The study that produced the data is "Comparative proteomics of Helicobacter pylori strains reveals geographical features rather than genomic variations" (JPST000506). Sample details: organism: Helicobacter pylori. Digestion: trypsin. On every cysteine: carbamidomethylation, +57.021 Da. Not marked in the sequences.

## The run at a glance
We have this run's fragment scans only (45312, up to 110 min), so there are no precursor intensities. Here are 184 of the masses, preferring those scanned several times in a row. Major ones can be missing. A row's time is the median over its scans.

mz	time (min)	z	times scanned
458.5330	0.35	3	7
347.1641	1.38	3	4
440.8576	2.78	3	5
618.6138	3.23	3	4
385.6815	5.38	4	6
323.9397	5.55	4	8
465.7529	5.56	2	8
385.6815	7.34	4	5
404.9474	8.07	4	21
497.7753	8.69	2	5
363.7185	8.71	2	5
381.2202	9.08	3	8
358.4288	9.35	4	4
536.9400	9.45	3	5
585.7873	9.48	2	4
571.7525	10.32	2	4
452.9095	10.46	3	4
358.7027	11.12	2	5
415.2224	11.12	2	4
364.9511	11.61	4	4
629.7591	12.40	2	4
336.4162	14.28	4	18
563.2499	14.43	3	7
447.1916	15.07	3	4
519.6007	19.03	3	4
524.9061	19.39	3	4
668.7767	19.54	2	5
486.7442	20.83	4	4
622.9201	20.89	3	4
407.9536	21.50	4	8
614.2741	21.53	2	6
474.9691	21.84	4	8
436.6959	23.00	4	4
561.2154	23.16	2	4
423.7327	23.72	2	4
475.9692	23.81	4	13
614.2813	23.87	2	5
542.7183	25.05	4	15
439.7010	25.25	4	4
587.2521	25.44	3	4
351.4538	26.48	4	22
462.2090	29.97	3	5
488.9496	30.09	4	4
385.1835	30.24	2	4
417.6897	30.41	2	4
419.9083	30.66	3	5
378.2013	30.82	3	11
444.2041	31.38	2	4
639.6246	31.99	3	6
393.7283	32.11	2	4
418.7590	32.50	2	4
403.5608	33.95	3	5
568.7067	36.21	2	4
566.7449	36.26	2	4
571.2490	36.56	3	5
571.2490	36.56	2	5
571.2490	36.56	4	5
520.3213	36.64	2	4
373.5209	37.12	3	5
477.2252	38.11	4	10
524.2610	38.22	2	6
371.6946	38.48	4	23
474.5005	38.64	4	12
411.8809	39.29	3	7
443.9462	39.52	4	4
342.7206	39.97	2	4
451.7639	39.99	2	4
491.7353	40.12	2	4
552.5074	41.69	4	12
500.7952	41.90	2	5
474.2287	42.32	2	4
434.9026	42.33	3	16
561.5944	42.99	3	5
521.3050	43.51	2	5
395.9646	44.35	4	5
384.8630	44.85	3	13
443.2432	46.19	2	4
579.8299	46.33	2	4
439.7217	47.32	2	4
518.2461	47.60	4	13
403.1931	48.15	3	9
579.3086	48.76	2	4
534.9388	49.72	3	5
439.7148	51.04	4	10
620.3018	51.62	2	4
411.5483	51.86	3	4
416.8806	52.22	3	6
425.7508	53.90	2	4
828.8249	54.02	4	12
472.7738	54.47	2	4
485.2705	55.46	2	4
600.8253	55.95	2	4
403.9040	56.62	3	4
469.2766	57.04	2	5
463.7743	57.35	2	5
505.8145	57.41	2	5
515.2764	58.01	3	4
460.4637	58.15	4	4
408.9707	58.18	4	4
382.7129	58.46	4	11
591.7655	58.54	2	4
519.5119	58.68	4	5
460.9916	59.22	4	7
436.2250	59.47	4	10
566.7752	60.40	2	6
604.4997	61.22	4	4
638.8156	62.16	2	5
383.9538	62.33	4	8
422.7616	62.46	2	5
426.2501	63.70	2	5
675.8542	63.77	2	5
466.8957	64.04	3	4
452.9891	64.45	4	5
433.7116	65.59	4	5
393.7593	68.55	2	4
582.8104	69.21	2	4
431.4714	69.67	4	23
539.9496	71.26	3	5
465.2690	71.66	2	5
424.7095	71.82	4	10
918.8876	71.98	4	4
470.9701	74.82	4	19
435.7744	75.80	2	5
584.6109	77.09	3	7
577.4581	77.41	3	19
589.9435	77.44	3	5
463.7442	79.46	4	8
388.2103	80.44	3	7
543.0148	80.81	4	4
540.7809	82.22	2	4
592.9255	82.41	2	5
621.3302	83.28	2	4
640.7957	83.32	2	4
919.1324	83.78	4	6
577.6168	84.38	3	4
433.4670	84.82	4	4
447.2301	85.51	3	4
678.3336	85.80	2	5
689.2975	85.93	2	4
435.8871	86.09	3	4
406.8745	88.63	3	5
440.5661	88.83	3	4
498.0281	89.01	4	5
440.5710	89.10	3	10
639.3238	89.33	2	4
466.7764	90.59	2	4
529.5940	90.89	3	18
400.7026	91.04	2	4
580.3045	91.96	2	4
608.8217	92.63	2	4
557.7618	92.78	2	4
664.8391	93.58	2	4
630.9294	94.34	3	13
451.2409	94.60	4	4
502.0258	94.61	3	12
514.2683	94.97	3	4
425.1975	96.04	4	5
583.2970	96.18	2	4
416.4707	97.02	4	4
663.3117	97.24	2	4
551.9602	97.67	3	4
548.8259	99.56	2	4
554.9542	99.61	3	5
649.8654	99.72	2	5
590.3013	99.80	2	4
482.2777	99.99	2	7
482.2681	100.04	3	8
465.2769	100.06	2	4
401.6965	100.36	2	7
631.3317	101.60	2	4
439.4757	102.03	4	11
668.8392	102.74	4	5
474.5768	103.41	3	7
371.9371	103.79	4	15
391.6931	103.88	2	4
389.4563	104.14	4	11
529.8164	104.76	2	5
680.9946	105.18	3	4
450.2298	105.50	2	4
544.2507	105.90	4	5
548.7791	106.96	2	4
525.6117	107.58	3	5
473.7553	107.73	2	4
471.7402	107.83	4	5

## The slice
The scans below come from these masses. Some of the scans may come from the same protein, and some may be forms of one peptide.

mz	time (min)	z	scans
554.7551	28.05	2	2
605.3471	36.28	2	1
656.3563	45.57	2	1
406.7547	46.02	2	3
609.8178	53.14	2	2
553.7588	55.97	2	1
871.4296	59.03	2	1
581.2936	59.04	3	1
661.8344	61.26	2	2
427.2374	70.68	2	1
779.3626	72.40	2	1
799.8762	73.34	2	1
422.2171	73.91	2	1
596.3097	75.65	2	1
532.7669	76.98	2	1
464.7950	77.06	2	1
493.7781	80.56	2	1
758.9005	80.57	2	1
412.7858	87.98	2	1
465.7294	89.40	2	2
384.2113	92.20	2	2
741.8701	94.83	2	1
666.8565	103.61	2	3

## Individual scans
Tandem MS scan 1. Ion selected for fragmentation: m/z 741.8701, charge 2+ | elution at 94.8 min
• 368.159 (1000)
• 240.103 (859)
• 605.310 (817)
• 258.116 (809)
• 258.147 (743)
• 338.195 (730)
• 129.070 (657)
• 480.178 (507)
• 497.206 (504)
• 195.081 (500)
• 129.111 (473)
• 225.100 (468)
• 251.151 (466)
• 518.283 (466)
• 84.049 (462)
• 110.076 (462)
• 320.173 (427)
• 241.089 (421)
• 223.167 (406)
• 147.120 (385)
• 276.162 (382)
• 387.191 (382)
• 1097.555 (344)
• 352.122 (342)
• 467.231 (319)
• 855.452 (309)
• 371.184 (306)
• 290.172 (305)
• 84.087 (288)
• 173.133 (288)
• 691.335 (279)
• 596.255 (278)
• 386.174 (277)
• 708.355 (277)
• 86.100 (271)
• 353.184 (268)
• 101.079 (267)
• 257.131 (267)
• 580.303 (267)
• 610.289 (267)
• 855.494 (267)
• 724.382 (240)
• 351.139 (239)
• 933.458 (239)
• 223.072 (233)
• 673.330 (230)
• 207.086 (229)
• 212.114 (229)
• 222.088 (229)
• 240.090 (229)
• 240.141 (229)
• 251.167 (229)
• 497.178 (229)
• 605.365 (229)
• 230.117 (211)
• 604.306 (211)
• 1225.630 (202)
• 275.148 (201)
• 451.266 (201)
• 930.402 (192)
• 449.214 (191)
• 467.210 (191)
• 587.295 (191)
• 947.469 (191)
Peak labels:
* 276.162 = y2 +EK
* 518.283 = y4 +IE
* 605.310 = y5 +S
* 855.452 = y7 +LH
* 1097.555 = y9 +EI
* 1225.630 = y10 +Q
* 258.116 = b2 +EQ
* 386.174 = b3 +Q
* 604.306 = b10++
* 258.147 = y2-H2O
* 387.191 = y3-H2O
* 587.295 = y5-H2O
* 724.382 = y6-H2O
* 240.103 = b2-H2O
* 241.089 = b2-NH3
* 368.159 = b3-H2O
* 497.206 = b4-H2O
* 610.289 = b5-H2O
* 947.469 = b8-H2O
* 230.117 = a2
* 451.266 = int(ILHS)
* 467.231 = int(HSIE)
Peptide call: EQQEILHSIEEK
Confidence: high
Runners-up: none close
Source protein: Na(+)/H(+) antiporter NhaA (nhaA, Q9ZJ68)

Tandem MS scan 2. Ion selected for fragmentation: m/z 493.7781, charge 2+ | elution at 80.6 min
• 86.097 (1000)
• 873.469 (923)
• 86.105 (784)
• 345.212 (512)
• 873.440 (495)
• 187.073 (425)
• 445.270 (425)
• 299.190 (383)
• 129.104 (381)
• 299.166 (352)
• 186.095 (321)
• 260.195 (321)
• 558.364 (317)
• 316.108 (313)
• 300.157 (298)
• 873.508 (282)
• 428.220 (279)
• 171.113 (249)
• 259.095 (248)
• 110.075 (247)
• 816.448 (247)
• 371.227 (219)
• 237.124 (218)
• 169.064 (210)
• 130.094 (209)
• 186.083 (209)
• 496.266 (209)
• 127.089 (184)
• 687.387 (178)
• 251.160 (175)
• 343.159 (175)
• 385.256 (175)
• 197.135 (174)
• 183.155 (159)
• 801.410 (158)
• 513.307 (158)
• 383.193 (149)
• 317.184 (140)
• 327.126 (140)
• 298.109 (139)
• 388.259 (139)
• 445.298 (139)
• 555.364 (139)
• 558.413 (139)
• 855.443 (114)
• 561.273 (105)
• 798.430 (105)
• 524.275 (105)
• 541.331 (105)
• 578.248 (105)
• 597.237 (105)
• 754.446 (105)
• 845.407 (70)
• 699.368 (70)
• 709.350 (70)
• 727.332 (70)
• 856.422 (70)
Peak labels:
* 260.195 = y2 +LK
* 388.259 = y3 +Q
* 445.270 = y4 +G
* 558.364 = y5 +I
* 816.448 = y7 +EE
* 873.469 = y8 +G
* 171.113 = b2 +IG
* 300.157 = b3 +E
* 129.104 = y1-H2O
* 371.227 = y3-NH3
* 541.331 = y5-NH3
* 798.430 = y7-H2O
* 855.443 = y8-H2O
* 524.275 = b5-H2O
* 709.350 = b7-H2O
* 428.220 = int(EIGQ)
* 86.097 = imm. L/I
Peptide call: IGEEIGQLK
Confidence: high
Runners-up: none close
Source protein: Acetate kinase (ackA, Q9ZKU5)

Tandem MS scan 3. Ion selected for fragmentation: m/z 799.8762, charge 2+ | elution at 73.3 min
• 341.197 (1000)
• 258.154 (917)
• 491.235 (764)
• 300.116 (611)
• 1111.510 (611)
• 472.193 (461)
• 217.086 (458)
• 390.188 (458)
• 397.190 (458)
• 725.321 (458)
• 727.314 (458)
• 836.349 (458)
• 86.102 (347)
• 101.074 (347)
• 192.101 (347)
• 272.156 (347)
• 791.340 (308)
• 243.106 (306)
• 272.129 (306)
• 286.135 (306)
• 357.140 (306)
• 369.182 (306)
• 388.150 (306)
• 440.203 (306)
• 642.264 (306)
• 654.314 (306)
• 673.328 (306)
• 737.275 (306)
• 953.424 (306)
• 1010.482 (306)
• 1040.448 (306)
Peak labels:
* 390.188 = y3 +DQK
* 491.235 = y4 +T
* 654.314 = y5 +Y
* 725.321 = y6 +A
* 953.424 = y8 +VE
* 1010.482 = y9 +G
* 1111.510 = y10 +T
* 272.156 = b3 +AVT
* 258.154 = y2-NH3
* 836.349 = y7-H2O
* 791.340 = precursor-NH3++
* 286.135 = int(GVE)
Peptide call: AVTSETGVEAYTDQK
Confidence: high
Runners-up: none close
Source protein: Flagellin A (flaA, P0A0S1)

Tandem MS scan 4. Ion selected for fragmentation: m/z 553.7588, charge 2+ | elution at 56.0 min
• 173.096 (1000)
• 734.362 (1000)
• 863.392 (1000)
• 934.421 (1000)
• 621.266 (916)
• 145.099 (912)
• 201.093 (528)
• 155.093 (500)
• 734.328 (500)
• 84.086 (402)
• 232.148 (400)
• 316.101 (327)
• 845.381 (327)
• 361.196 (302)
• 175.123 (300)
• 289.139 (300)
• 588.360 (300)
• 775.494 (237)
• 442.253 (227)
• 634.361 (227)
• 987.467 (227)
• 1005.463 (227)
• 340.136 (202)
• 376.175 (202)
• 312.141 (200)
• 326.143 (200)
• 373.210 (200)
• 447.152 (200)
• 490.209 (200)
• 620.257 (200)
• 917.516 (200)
Peak labels:
* 175.123 = y1 +R
* 232.148 = y2 +G
* 361.196 = y3 +E
* 490.209 = y4 +Q(+0.98)
* 621.266 = y5 +M
* 734.362 = y6 +L
* 863.392 = y7 +E
* 934.421 = y8 +A
* 1005.463 = y9 +A
* 173.096 = b2 +TA
* 845.381 = y7-H2O
* 987.467 = y9-H2O
* 145.099 = a2
* 201.093 = int(AE)
* 447.152 = int(MQ(+0.98)EG)
Peptide call: TAAELMQ(+0.98)EGR
Confidence: high
Runners-up: none close
Source protein: Urease subunit alpha (ureA, P14916)

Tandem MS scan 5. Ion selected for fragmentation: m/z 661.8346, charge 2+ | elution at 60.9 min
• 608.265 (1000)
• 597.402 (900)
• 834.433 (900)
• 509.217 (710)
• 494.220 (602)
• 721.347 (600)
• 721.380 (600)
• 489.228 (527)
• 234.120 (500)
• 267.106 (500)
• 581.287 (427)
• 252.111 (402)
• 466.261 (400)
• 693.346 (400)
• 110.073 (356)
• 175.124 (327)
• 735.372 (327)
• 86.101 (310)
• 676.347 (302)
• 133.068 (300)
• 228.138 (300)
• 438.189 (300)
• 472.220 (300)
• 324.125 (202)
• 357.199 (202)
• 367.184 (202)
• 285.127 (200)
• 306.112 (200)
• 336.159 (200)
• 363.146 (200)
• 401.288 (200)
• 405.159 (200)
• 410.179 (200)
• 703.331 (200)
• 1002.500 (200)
Peak labels:
* 489.228 = y5
* 228.138 = b3 +VAG
* 494.220 = b5 +EH
* 608.265 = b6 +N
* 721.347 = b7 +I
* 834.433 = b8 +L
* 466.261 = b9++ +P
* 1002.500 = b10 +A
* 472.220 = y5-NH3
* 703.331 = b7-H2O
* 693.346 = a7
* 306.112 = int(GEH-H2O)
* 324.125 = int(GEH)
* 110.073 = imm. H
Peptide call: VAGEHNILPASTN
Confidence: high
Runners-up: none close
Source protein: Urease subunit beta (ureB, P69996)

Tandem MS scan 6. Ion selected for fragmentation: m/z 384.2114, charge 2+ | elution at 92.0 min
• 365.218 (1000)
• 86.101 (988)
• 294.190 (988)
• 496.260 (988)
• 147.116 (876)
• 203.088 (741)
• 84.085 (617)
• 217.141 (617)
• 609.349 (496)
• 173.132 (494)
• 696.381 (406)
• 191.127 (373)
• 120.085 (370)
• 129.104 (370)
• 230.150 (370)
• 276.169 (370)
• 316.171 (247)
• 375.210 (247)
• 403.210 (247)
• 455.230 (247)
Peak labels:
* 147.116 = y1 +K
* 294.190 = y2 +F
* 365.218 = y3 +A
* 496.260 = y4 +M
* 609.349 = y5 +I
* 696.381 = y6 +S
* 403.210 = b4
* 129.104 = y1-H2O
* 276.169 = y2-H2O
* 375.210 = precursor-H2O++
* 203.088 = int(MA)
* 316.171 = int(IMA)
* 120.085 = imm. F
Peptide call: ASIMAFK
Confidence: high
Runners-up: none close
Source protein: a variant or close relative of DEAD-box ATP-dependent RNA helicase RhpA (rhpA, O25029)

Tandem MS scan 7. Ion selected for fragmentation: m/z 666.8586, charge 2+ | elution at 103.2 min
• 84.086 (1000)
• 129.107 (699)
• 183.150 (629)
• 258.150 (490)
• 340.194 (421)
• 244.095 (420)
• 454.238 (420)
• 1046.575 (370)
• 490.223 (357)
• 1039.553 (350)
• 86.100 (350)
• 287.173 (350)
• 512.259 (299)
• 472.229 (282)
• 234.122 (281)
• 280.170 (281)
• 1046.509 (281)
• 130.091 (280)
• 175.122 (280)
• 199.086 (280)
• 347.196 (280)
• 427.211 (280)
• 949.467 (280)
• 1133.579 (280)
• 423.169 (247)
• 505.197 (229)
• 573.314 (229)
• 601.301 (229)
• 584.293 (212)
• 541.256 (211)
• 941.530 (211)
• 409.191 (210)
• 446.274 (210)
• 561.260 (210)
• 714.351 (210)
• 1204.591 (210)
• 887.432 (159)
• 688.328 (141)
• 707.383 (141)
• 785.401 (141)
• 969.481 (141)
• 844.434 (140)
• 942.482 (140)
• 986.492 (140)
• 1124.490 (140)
Peak labels:
* 347.196 = y3 +AEK
* 446.274 = y4 +V
* 707.383 = y6 +NF
* 949.467 = y8 +IE
* 1046.575 = y9 +P
* 1133.579 = y10 +S
* 1204.591 = y11 +A
* 287.173 = b3 +KAS
* 887.432 = b8
* 986.492 = b9 +V
* 130.091 = y1-NH3
* 258.150 = y2-H2O
* 969.481 = b9-NH3
* 1039.553 = b10-H2O
* 490.223 = int(ENFV)
* 601.301 = int(PIENF)
Peptide call: KASPIENFVAEK
Confidence: high
Runners-up: none close
Source protein: Protein translocase subunit SecA (secA, O25475)

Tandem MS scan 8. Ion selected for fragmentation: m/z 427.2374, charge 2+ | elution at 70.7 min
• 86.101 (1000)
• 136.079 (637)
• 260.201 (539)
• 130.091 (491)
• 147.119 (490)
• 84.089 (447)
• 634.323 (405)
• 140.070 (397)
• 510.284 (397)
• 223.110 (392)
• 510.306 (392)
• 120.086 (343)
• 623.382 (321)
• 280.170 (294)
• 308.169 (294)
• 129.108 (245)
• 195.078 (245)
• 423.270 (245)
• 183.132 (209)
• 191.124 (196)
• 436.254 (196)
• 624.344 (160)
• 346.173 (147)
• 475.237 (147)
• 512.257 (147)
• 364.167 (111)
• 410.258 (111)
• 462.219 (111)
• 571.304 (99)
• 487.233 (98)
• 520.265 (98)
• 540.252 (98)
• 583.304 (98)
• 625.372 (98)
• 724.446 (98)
Peak labels:
* 147.119 = y1 +K
* 260.201 = y2 +L
* 423.270 = y3 +Y
* 510.284 = y4 +S
* 623.382 = y5 +L
* 724.446 = y6 +T
* 130.091 = y1-NH3
* 136.079 = imm. Y
Peptide call: ETLSYLK
Confidence: high
Runners-up: none close
Source protein: Lipase (B0X69_02455, A0A4Y4X1Q0)

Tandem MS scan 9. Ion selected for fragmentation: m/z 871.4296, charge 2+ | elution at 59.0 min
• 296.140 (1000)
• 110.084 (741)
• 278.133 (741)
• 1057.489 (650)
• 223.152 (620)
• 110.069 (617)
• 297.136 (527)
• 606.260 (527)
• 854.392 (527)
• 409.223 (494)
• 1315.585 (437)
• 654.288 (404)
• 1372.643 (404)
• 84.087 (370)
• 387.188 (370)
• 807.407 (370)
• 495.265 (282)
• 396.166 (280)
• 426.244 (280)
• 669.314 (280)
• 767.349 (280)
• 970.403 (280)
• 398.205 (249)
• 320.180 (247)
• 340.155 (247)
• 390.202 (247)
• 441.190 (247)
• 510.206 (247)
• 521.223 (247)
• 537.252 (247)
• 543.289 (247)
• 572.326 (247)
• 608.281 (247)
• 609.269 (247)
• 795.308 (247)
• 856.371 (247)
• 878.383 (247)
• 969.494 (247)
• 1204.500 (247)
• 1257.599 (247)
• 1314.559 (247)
Peak labels:
* 606.260 = y5
* 1057.489 = y9
* 1257.599 = y11 +SI
* 1372.643 = y12 +D
* 807.407 = y14++ +LQ
* 572.326 = b5
* 387.188 = y3-NH3
* 110.069 = imm. H
Peptide call: KLQDSISNHLSDQEK
Confidence: fairly high
Runners-up: none close
Source protein: a variant or close relative of L-glutamate gamma-semialdehyde dehydrogenase (F7218_02085, A0A7K1NZN3)

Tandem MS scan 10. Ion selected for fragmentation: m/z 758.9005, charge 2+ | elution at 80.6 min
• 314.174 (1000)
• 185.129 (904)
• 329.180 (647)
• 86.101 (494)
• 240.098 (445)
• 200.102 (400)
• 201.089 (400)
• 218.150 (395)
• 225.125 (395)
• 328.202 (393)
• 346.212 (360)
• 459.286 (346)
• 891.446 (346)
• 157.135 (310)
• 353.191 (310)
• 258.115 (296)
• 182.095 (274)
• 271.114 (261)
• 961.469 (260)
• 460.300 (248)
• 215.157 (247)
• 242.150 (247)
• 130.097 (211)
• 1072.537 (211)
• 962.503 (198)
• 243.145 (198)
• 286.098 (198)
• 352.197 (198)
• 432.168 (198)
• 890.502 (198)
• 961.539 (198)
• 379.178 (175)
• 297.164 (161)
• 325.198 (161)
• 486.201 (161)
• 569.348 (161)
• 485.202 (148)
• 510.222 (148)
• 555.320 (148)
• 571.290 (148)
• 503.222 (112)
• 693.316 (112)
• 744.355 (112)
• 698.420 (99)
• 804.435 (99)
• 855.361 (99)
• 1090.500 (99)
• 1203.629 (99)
Peak labels:
* 218.150 = y2 +AK
* 346.212 = y3 +Q
* 459.286 = y4 +I
* 804.435 = y7 +SEQ(+0.98)
* 891.446 = y8 +S
* 962.503 = y9 +A
* 1203.629 = y11 +LQ
* 185.129 = b2 +LA
* 314.174 = b3 +E
* 555.320 = b5 +LQ
* 328.202 = y3-H2O
* 329.180 = y3-NH3
* 1072.537 = y10-H2O
* 157.135 = a2
* 200.102 = int(QA)
* 201.089 = int(AE)
* 242.150 = int(LQ)
Peptide call: LAELQASSEQ(+0.98)IQAK
Confidence: medium
Runners-up: none close
Source protein: Lipase (B0X69_02455, A0A4Y4X1Q0), if the peptide is right

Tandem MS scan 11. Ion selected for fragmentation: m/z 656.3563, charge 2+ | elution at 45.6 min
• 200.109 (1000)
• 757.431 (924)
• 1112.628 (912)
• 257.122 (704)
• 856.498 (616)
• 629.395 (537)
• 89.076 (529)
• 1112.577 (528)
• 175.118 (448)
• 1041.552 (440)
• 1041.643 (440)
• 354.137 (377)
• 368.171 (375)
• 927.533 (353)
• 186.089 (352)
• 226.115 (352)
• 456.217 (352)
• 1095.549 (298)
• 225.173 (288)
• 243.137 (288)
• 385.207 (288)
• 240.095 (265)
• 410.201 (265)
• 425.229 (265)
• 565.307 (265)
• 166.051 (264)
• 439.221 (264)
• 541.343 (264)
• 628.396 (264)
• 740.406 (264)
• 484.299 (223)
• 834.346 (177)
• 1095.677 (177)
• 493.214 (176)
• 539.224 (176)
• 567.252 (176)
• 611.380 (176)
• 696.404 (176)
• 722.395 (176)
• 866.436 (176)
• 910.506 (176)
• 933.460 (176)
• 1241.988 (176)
Peak labels:
* 175.118 = y1 +R
* 757.431 = y6
* 856.498 = y7 +V
* 927.533 = y8 +A
* 1041.552 = y9 +N
* 1112.628 = y10 +A
* 200.109 = b2 +AQ
* 456.217 = b5 +ANA
* 484.299 = y4-NH3
* 740.406 = y6-NH3
* 910.506 = y8-NH3
* 243.137 = a3
* 186.089 = int(AN)
* 257.122 = int(QQ)
Peptide call: AQANAVQQNVLR
Confidence: high
Runners-up: none close
Source protein: Flagellin B (flaB, Q07911)

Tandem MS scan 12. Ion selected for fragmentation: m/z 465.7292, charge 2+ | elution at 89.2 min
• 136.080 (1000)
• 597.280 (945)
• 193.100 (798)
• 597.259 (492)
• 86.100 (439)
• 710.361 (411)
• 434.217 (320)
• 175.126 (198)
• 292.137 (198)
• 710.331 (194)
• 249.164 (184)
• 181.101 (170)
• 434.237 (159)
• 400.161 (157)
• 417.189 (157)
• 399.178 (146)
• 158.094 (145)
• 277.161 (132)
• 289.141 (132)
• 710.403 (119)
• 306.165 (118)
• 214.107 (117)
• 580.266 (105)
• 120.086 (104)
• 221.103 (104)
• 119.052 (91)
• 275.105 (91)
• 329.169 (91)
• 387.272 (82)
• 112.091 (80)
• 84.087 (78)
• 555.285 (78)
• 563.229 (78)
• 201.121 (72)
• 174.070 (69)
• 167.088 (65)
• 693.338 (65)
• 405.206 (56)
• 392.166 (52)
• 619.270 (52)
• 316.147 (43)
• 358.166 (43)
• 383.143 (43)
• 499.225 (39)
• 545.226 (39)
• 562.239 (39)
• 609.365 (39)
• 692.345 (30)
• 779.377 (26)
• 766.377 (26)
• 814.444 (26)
Peak labels:
* 306.165 = y2 +MR
* 434.217 = y3 +Q
* 597.280 = y4 +Y
* 710.361 = y5 +I
* 158.094 = y1-NH3
* 417.189 = y3-NH3
* 580.266 = y4-NH3
* 693.338 = y5-NH3
* 193.100 = a2
* 405.206 = int(IYQ)
Peptide call: GYIYQMR
Confidence: high
Runners-up: none close
Source protein: Replicative DNA helicase (DD776_07490, A0A496J5R3)

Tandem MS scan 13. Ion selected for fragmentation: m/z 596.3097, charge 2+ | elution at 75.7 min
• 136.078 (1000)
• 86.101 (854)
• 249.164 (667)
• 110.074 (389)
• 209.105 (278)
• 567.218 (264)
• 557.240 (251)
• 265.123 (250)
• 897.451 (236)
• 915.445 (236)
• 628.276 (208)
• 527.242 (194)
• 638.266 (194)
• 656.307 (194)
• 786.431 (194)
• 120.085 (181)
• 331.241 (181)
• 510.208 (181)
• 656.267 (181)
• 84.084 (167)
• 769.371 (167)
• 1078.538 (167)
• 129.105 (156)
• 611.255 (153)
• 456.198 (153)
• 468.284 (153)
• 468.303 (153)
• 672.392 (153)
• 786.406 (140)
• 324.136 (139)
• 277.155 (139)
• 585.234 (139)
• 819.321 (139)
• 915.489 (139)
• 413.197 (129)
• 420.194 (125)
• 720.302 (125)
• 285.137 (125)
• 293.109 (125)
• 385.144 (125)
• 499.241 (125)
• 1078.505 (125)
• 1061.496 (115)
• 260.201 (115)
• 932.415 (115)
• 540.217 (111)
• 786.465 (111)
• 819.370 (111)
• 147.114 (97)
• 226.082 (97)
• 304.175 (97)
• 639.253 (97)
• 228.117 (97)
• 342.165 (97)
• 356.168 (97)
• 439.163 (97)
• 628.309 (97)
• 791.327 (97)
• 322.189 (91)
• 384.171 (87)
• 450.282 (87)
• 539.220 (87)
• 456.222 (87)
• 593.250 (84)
Peak labels:
* 147.114 = y1 +K
* 260.201 = y2 +L
* 331.241 = y3 +A
* 468.284 = y4 +H
* 672.392 = y6 +GF
* 786.431 = y7 +N
* 915.489 = y8 +E
* 1078.538 = y9 +Y
* 277.155 = b2 +IY
* 932.415 = b8
* 129.105 = y1-H2O
* 450.282 = y4-H2O
* 769.371 = y7-NH3
* 897.451 = y8-H2O
* 1061.496 = y9-NH3
* 249.164 = a2
* 322.189 = int(HAL)
* 342.165 = int(GFH)
* 413.197 = int(GFHA)
* 456.198 = int(NGFH)
* 84.084 = imm. K-NH3
* 110.074 = imm. H
* 136.078 = imm. Y
Peptide call: IYENGFHALK
Confidence: high
Runners-up: none close
Source protein: Cell division ATP-binding protein FtsE (DD776_00335, A0A496JGQ0)

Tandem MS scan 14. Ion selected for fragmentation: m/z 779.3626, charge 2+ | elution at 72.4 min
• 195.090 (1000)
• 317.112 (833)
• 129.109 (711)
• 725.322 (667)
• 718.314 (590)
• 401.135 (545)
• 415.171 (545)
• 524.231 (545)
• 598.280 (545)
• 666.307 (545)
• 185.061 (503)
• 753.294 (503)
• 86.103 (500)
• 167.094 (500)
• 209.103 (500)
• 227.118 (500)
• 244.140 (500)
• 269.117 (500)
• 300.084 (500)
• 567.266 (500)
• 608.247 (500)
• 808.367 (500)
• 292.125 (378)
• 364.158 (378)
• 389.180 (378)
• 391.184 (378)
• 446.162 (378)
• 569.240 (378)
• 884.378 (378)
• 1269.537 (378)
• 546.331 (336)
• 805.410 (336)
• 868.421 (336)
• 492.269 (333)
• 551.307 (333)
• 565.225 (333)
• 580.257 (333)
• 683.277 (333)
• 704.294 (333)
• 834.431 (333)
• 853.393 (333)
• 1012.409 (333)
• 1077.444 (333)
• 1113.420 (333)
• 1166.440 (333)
Peak labels:
* 546.331 = y5
* 805.410 = y7 +MQ
* 317.112 = b3 +SND
* 446.162 = b4 +E
* 753.294 = b7 +LGH
* 884.378 = b8 +M
* 1012.409 = b9 +Q
* 1113.420 = b10 +T
* 185.061 = b2-NH3
* 300.084 = b3-NH3
* 725.322 = a7
Peptide call: SNDELGHMQTAINK
Confidence: fairly high
Runners-up: none close
Source protein: a variant or close relative of Methyl-accepting chemotaxis protein (F7218_01865, A0A7K1NZI7)

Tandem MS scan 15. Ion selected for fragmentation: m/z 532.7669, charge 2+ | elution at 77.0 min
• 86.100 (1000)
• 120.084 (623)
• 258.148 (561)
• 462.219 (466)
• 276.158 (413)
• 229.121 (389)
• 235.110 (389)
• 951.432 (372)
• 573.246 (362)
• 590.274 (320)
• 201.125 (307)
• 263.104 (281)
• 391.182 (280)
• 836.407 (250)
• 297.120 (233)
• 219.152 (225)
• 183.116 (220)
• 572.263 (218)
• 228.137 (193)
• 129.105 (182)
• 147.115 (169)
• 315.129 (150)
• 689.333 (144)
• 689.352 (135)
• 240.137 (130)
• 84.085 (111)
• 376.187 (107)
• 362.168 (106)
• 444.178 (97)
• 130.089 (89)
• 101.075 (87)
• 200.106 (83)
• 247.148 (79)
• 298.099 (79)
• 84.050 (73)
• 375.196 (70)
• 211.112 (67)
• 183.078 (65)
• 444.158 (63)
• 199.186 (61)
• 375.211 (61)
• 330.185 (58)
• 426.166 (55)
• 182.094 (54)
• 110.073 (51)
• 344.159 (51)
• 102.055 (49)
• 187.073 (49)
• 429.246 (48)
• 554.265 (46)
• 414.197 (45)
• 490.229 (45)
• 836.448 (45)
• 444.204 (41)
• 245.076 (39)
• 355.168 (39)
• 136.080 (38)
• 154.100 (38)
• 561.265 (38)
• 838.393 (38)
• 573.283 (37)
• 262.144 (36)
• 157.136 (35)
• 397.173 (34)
Peak labels:
* 147.115 = y1 +K
* 276.158 = y2 +E
* 391.182 = y3 +D
* 462.219 = y4 +A
* 590.274 = y5 +Q
* 689.352 = y6 +V
* 836.407 = y7 +F
* 951.432 = y8 +D
* 229.121 = b2 +ID
* 376.187 = b3 +F
* 129.105 = y1-H2O
* 130.089 = y1-NH3
* 258.148 = y2-H2O
* 444.204 = y4-H2O
* 572.263 = y5-H2O
* 573.246 = y5-NH3
* 211.112 = b2-H2O
* 201.125 = a2
* 187.073 = int(AD)
* 200.106 = int(QA)
* 219.152 = int(FV-CO)
* 228.137 = int(VQ)
* 235.110 = int(DF-CO)
* 245.076 = int(DE)
* 247.148 = int(FV)
* 263.104 = int(DF)
* 315.129 = int(QAD)
* 362.168 = int(DFV)
* 414.197 = int(VQAD)
* 444.178 = int(QADE)
* 490.229 = int(DFVQ)
* 102.055 = imm. E
Peptide call: IDFVQADEK
Confidence: high
Runners-up: none close
Source protein: Polyamine aminopropyltransferase (speE, A0AAE7P6F9)

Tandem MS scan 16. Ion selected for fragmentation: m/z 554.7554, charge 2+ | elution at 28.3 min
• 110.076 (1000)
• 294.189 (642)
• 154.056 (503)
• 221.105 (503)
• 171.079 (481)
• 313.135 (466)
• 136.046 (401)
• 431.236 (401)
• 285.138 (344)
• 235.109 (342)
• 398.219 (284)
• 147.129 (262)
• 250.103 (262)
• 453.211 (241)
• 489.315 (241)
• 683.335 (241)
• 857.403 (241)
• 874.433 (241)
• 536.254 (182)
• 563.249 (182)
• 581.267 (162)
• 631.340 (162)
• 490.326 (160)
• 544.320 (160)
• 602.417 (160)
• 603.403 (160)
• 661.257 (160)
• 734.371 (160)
Peak labels:
* 431.236 = y3 +HFK
* 544.320 = y4 +L
* 874.433 = y7 +QDS
* 857.403 = y7-NH3
* 398.219 = int(LHF)
* 453.211 = int(DSLH)
Peptide call: SM(+15.99)QDSLHFK
Confidence: high
Runners-up: none close
Source protein: Methyl-accepting chemotaxis protein (F7218_01865, A0A7K1NZI7)

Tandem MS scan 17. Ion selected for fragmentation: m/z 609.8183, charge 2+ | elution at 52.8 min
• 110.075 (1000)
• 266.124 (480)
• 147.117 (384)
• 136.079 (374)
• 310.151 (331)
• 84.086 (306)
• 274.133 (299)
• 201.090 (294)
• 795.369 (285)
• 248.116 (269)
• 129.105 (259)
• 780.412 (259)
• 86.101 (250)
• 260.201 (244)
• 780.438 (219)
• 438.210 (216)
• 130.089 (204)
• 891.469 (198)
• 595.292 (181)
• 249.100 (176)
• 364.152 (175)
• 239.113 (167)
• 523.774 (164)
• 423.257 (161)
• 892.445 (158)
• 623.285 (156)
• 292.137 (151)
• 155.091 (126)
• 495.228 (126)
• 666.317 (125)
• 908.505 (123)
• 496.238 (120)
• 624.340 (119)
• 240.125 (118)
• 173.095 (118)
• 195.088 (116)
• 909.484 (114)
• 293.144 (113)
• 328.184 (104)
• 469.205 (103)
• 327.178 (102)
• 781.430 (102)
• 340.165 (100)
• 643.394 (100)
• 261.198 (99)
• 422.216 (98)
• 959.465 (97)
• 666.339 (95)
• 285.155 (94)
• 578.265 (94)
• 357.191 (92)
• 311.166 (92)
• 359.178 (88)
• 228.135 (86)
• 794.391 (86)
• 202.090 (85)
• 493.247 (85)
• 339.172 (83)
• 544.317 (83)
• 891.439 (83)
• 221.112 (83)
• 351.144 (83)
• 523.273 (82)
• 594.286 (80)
Peak labels:
* 147.117 = y1 +K
* 423.257 = y3 +LY
* 624.340 = y5 +SN
* 795.369 = y7 +GN
* 495.228 = y9++ +GH
* 595.292 = b6
* 909.484 = b9 +SNL
* 130.089 = y1-NH3
* 293.144 = y2-NH3
* 578.265 = b6-NH3
* 891.439 = b9-H2O
* 892.445 = b9-NH3
* 136.079 = imm. Y
Peptide call: KTGHGNSNLYK
Confidence: high
Runners-up: none close
Source protein: Penicillin-binding protein 2 (mrdA, A0A7K1NZA7)

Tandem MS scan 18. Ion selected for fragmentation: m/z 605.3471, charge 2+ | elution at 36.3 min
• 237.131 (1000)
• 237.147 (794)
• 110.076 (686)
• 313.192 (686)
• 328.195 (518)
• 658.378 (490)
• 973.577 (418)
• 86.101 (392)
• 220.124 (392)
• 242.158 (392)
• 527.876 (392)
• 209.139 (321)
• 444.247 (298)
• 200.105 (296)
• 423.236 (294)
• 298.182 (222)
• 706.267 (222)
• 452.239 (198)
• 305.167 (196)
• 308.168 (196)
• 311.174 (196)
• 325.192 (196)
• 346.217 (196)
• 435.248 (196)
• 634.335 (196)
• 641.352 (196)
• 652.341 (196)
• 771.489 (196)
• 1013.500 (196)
Peak labels:
* 346.217 = y3 +QAK
* 658.378 = y6 +QAL
* 771.489 = y7 +I
* 973.577 = y9 +TT
* 237.131 = b2 +VH
* 328.195 = y3-H2O
* 641.352 = y6-NH3
* 209.139 = a2
* 313.192 = int(IQA)
* 444.247 = int(TTIQ)
Peptide call: VHTTIQALQAK
Confidence: fairly high
Runners-up: none close
Source protein: Ribbon-helix-helix protein, CopG family (C2842_03190, A0A1V3A560)

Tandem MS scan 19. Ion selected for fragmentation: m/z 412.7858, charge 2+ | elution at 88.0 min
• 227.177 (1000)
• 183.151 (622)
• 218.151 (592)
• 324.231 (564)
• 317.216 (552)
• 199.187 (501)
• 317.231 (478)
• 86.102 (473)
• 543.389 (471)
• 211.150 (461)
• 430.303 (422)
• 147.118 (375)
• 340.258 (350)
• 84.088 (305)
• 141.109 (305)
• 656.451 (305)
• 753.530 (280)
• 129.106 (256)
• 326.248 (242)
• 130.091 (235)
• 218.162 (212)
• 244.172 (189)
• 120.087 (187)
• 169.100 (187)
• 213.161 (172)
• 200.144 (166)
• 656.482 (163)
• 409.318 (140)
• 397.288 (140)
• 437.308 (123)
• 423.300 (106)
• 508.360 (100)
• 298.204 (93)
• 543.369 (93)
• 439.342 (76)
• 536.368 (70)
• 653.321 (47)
Peak labels:
* 147.118 = y1 +K
* 218.151 = y2 +A
* 317.216 = y3 +V
* 430.303 = y4 +I
* 543.389 = y5 +L
* 656.482 = y6 +I
* 753.530 = y7 +P
* 169.100 = b2 +AP
* 508.360 = b5 +ILI
* 129.106 = y1-H2O
* 130.091 = y1-NH3
* 200.144 = y2-H2O
* 324.231 = int(PIL)
* 326.248 = int(LIV)
* 340.258 = int(ILI)
* 397.288 = int(LIVA)
Peptide call: APILIVAK
Confidence: fairly high
Runners-up: none close
Source protein: Biotin--[acetyl-CoA-carboxylase] ligase (HG562_05540, A0AAE7P8A4)

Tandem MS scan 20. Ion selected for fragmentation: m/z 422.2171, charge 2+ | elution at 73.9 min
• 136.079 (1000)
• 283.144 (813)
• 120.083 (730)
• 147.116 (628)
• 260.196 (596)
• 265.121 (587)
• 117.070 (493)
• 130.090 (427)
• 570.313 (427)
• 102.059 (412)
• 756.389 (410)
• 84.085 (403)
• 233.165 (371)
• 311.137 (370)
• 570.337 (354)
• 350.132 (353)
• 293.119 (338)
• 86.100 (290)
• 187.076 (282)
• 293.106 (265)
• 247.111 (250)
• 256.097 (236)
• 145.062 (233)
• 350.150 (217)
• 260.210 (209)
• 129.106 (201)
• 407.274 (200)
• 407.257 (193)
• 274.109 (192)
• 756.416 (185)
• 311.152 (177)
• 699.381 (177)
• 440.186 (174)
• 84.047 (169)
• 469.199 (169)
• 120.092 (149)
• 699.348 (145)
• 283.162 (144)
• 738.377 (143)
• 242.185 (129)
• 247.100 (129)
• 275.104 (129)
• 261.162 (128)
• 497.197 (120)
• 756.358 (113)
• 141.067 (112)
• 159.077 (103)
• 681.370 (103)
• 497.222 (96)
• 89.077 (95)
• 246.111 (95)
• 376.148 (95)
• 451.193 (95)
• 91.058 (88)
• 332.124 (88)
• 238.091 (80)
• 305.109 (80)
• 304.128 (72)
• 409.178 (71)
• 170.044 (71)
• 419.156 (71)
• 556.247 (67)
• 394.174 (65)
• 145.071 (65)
Peak labels:
* 147.116 = y1 +K
* 260.196 = y2 +I
* 407.257 = y3 +F
* 570.337 = y4 +Y
* 699.381 = y5 +E
* 756.389 = y6 +G
* 145.062 = b2 +SG
* 274.109 = b3 +E
* 129.106 = y1-H2O
* 130.090 = y1-NH3
* 242.185 = y2-H2O
* 681.370 = y5-H2O
* 738.377 = y6-H2O
* 256.097 = b3-H2O
* 419.156 = b4-H2O
* 117.070 = a2
* 246.111 = a3
* 332.124 = int(GEY-H2O)
* 350.132 = int(GEY)
* 440.186 = int(EYF)
* 84.047 = imm. E-H2O
* 102.059 = imm. E
* 120.083 = imm. F
* 136.079 = imm. Y
Peptide call: SGEYFIK
Confidence: high
Runners-up: none close
Source protein: a variant or close relative of tRNA-specific 2-thiouridylase MnmA (mnmA, Q9ZJQ0)

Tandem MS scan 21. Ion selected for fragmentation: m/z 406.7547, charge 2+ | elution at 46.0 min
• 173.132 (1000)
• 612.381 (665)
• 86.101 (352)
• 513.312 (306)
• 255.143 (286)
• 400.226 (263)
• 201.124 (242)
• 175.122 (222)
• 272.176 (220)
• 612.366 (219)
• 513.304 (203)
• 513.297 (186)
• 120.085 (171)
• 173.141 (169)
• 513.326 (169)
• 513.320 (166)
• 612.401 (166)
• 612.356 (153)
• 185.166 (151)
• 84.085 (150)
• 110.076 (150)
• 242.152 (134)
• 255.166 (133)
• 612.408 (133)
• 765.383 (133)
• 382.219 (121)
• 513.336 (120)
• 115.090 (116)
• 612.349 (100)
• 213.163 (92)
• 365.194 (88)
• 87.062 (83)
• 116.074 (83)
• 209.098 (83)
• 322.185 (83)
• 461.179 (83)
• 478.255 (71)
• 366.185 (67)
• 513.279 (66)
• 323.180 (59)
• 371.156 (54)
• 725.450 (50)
Peak labels:
* 175.122 = y1 +R
* 272.176 = y2 +P
* 400.226 = y3 +Q
* 513.312 = y4 +I
* 612.381 = y5 +V
* 725.450 = y6 +L
* 201.124 = b2 +SL
* 255.143 = y2-NH3
* 382.219 = y3-H2O
* 173.132 = a2
* 185.166 = int(LV-CO)
* 213.163 = int(LV)
* 242.152 = int(IQ)
Peptide call: SLVIQPR
Confidence: high
Runners-up: none close
Source protein: Potassium transporter TrkA (EGM89_03225, A0AB74KL48)

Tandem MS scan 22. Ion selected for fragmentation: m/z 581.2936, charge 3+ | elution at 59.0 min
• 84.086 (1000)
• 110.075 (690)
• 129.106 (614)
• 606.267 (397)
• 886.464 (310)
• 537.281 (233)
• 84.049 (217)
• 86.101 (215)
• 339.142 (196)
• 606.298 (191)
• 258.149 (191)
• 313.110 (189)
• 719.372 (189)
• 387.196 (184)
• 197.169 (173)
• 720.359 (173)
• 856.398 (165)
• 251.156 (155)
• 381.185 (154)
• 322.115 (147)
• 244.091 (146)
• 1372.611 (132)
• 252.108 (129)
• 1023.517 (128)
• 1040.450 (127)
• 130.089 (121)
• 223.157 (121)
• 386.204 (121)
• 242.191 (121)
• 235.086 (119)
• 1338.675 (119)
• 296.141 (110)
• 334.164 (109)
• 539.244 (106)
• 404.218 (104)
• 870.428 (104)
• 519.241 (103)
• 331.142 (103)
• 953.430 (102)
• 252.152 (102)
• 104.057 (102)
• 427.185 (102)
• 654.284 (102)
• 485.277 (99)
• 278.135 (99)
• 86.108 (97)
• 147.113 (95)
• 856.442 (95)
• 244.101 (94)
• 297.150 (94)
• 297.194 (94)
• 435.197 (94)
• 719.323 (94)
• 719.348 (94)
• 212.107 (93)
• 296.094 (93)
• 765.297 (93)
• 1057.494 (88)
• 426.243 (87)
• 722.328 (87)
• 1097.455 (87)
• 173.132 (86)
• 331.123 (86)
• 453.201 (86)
Peak labels:
* 147.113 = y1 +K
* 404.218 = y3 +QE
* 519.241 = y4 +D
* 606.267 = y5 +S
* 719.348 = y6 +L
* 856.398 = y7 +H
* 1057.494 = y9 +SN
* 1372.611 = y12 +DSI
* 242.191 = b2 +KL
* 485.277 = b4 +QD
* 886.464 = b8
* 1023.517 = b9 +H
* 1338.675 = b12 +LSD
* 129.106 = y1-H2O
* 130.089 = y1-NH3
* 258.149 = y2-H2O
* 386.204 = y3-H2O
* 387.196 = y3-NH3
* 953.430 = y8-NH3
* 1040.450 = y9-NH3
* 278.135 = b5-NH3++
* 313.110 = int(QDS-H2O)
* 331.123 = int(QDS)
* 339.142 = int(SNH)
Peptide call: KLQDSISNHLSDQEK
Confidence: high
Runners-up: none close
Source protein: a variant or close relative of L-glutamate gamma-semialdehyde dehydrogenase (F7218_02085, A0A7K1NZN3)

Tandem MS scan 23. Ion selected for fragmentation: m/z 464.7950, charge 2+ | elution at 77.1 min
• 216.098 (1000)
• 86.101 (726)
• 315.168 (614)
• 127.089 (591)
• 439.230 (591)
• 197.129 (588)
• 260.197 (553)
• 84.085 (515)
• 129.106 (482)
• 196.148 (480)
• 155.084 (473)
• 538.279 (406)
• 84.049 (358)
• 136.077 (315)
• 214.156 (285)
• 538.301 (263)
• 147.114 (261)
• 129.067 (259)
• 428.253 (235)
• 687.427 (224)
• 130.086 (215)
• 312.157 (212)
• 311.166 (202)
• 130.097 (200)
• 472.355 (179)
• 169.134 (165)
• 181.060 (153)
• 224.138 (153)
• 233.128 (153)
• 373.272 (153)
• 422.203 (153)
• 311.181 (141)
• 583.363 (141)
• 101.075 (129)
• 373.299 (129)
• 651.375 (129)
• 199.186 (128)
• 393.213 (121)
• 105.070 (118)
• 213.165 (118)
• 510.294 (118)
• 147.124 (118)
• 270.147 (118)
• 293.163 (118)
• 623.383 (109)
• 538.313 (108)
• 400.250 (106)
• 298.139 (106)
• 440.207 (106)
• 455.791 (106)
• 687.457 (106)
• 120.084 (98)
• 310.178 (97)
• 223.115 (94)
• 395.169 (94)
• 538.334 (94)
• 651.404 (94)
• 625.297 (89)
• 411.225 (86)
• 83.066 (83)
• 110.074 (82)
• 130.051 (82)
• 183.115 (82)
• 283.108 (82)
Peak labels:
* 147.114 = y1 +K
* 260.197 = y2 +L
* 373.272 = y3 +I
* 472.355 = y4 +V
* 687.427 = y6 +SQ
* 129.106 = y1-H2O
* 130.086 = y1-NH3
* 583.363 = y5-NH3
* 224.138 = b2-H2O
* 311.166 = b3-H2O
* 312.157 = b3-NH3
* 439.230 = b4-H2O
* 440.207 = b4-NH3
* 538.301 = b5-H2O
* 651.375 = b6-H2O
* 214.156 = a2
* 455.791 = precursor-H2O++
* 315.168 = int(SQV)
* 428.253 = int(ISQV)
Peptide call: QISQVILK
Confidence: high
Runners-up: none close
Source protein: ParA family protein (F7218_06270, A0A1Q2PBS4)

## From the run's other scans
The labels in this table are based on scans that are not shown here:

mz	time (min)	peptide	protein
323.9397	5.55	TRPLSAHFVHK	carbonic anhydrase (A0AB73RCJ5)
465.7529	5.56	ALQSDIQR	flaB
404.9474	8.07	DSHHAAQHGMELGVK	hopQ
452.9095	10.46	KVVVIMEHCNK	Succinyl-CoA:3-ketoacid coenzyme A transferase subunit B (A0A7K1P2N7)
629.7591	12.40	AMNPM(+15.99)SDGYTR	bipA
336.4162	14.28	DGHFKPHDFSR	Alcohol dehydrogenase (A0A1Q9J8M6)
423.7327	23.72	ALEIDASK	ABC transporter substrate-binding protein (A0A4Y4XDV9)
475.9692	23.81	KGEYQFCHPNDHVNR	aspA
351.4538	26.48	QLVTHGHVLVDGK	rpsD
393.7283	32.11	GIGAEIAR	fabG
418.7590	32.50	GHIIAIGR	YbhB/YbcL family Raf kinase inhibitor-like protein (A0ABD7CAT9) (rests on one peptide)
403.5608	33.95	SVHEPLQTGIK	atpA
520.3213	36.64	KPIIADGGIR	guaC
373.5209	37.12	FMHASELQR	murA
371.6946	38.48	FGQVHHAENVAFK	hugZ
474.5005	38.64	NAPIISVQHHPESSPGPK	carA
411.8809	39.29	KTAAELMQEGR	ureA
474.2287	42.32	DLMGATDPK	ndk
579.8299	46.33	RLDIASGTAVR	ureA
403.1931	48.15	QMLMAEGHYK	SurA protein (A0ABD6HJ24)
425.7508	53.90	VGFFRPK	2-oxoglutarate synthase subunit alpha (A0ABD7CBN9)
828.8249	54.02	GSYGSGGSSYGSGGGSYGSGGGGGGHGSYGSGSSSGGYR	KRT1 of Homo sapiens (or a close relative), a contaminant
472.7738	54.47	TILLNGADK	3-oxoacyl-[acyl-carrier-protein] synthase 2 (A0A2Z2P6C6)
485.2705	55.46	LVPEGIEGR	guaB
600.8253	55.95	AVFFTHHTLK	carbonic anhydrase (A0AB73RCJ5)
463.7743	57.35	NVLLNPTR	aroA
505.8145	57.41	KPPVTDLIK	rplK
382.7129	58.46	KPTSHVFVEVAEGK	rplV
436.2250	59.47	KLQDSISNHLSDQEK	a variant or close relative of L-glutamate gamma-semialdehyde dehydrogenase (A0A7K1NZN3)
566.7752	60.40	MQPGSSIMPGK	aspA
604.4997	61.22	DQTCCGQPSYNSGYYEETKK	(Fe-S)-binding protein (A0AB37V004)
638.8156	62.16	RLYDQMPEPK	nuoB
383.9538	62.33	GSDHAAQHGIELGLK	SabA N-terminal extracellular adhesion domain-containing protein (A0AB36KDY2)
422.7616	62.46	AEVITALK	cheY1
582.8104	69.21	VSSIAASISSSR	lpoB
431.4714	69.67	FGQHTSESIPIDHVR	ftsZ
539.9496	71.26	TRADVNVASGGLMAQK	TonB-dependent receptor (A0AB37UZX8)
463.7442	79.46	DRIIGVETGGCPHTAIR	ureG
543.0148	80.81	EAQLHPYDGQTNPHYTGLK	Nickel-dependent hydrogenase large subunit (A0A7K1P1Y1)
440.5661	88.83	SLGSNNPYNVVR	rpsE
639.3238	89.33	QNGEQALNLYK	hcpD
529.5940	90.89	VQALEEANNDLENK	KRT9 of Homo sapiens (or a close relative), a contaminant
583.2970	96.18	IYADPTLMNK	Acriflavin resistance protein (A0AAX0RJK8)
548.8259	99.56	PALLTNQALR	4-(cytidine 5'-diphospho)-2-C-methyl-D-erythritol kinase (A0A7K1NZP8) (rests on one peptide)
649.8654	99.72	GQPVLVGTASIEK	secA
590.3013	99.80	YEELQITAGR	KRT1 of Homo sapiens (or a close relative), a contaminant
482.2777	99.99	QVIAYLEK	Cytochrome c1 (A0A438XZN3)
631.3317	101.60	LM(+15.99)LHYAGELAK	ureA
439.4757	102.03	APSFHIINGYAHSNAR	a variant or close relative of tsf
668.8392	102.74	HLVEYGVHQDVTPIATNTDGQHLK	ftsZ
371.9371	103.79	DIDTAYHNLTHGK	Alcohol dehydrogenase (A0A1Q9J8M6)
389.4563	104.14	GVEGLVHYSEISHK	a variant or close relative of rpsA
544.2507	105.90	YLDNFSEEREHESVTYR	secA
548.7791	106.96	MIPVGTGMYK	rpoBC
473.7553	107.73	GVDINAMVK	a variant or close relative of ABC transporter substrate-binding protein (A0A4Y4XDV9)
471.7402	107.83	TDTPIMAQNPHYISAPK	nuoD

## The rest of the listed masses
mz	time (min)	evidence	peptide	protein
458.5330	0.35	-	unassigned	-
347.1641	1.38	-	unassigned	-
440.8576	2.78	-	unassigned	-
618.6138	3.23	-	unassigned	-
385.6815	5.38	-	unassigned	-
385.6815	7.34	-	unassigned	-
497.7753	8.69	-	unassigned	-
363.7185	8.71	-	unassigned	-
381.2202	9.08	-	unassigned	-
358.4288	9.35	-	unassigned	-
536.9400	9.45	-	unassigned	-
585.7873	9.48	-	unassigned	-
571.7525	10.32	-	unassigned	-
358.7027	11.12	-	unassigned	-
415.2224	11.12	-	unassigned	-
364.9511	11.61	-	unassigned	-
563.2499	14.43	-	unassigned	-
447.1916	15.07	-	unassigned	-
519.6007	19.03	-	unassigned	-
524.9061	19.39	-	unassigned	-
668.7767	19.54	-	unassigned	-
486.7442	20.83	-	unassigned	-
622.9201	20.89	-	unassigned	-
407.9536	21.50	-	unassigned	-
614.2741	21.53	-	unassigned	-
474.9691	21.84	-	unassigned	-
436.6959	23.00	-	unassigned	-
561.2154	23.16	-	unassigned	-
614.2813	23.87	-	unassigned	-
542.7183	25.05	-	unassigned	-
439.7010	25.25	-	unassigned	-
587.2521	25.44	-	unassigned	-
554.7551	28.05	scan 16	SM(+15.99)QDSLHFK	Methyl-accepting chemotaxis protein (A0A7K1NZI7)
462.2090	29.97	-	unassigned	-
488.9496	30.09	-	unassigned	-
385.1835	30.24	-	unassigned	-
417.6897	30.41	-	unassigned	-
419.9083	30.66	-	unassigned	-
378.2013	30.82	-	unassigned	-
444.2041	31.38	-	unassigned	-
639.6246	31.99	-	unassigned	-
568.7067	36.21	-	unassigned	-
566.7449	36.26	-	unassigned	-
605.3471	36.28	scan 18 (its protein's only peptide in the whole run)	VHTTIQALQAK	Ribbon-helix-helix protein, CopG family (A0A1V3A560) (rests on one peptide)
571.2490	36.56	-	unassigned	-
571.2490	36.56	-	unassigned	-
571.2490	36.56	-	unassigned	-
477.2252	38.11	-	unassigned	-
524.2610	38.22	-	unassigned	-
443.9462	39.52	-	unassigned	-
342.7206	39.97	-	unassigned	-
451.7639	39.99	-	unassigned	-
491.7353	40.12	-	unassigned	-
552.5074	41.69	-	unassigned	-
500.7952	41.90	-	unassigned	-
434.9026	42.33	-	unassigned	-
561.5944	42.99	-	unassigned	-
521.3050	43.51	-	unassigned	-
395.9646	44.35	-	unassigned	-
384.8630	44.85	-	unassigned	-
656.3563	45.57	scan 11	AQANAVQQNVLR	flaB
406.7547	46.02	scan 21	SLVIQPR	Potassium transporter TrkA (A0AB74KL48)
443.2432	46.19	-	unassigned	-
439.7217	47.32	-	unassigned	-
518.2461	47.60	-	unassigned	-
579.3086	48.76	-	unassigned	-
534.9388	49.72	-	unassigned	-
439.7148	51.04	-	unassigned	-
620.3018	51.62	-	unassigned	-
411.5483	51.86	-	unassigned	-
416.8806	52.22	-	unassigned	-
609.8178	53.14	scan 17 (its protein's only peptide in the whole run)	KTGHGNSNLYK	mrdA (rests on one peptide)
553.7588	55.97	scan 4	TAAELMQ(+0.98)EGR	ureA
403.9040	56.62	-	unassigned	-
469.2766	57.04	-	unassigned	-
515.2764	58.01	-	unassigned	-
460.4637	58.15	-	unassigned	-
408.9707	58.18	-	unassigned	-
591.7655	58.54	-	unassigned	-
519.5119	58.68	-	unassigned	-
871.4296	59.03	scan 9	KLQDSISNHLSDQEK	a variant or close relative of L-glutamate gamma-semialdehyde dehydrogenase (A0A7K1NZN3)
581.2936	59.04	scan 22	KLQDSISNHLSDQEK	a variant or close relative of L-glutamate gamma-semialdehyde dehydrogenase (A0A7K1NZN3)
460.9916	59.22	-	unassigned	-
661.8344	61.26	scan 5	VAGEHNILPASTN	ureB
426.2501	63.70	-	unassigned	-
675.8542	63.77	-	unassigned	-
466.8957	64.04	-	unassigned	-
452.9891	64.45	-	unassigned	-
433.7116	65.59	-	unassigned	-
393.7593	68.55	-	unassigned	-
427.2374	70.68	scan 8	ETLSYLK	Lipase (A0A4Y4X1Q0)
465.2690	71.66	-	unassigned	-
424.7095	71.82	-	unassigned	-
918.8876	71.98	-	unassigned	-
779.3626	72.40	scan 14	SNDELGHMQTAINK	a variant or close relative of Methyl-accepting chemotaxis protein (A0A7K1NZI7)
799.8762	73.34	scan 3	AVTSETGVEAYTDQK	flaA
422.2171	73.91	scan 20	SGEYFIK	a variant or close relative of mnmA
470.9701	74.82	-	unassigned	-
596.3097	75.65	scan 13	IYENGFHALK	Cell division ATP-binding protein FtsE (A0A496JGQ0)
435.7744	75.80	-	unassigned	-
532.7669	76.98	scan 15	IDFVQADEK	speE
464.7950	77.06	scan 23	QISQVILK	ParA family protein (A0A1Q2PBS4)
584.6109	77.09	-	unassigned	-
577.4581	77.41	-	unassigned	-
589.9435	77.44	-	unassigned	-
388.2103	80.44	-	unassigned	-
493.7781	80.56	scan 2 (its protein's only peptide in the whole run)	IGEEIGQLK	ackA (rests on one peptide)
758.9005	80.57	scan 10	LAELQASSEQ(+0.98)IQAK (uncertain)	Lipase (A0A4Y4X1Q0), if the peptide is right
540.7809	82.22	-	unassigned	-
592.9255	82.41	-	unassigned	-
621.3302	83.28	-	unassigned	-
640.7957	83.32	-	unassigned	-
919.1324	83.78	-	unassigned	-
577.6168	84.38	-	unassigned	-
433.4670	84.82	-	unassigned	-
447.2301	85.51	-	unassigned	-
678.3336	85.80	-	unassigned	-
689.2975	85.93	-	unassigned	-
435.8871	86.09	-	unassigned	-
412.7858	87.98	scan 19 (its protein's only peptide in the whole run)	APILIVAK	Biotin--[acetyl-CoA-carboxylase] ligase (A0AAE7P8A4) (rests on one peptide)
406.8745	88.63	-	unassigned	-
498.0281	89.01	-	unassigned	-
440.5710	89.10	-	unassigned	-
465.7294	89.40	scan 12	GYIYQMR	Replicative DNA helicase (A0A496J5R3)
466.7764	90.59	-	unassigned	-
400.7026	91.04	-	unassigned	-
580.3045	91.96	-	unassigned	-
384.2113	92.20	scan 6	ASIMAFK	a variant or close relative of rhpA
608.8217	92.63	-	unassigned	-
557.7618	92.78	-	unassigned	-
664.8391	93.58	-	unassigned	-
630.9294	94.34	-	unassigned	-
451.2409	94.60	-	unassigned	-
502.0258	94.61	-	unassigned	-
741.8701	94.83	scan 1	EQQEILHSIEEK	nhaA
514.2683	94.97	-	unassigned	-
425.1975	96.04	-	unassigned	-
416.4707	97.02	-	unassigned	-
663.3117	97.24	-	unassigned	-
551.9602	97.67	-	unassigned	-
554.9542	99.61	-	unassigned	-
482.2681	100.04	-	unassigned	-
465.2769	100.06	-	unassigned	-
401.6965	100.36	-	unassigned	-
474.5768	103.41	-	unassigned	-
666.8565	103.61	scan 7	KASPIENFVAEK	secA
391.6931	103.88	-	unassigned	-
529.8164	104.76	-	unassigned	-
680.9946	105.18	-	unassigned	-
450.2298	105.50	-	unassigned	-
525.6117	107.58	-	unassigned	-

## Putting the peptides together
- Scans 14 and 16: 2 peptides of Methyl-accepting chemotaxis protein (F7218_01865, A0A7K1NZI7) or of its close relatives.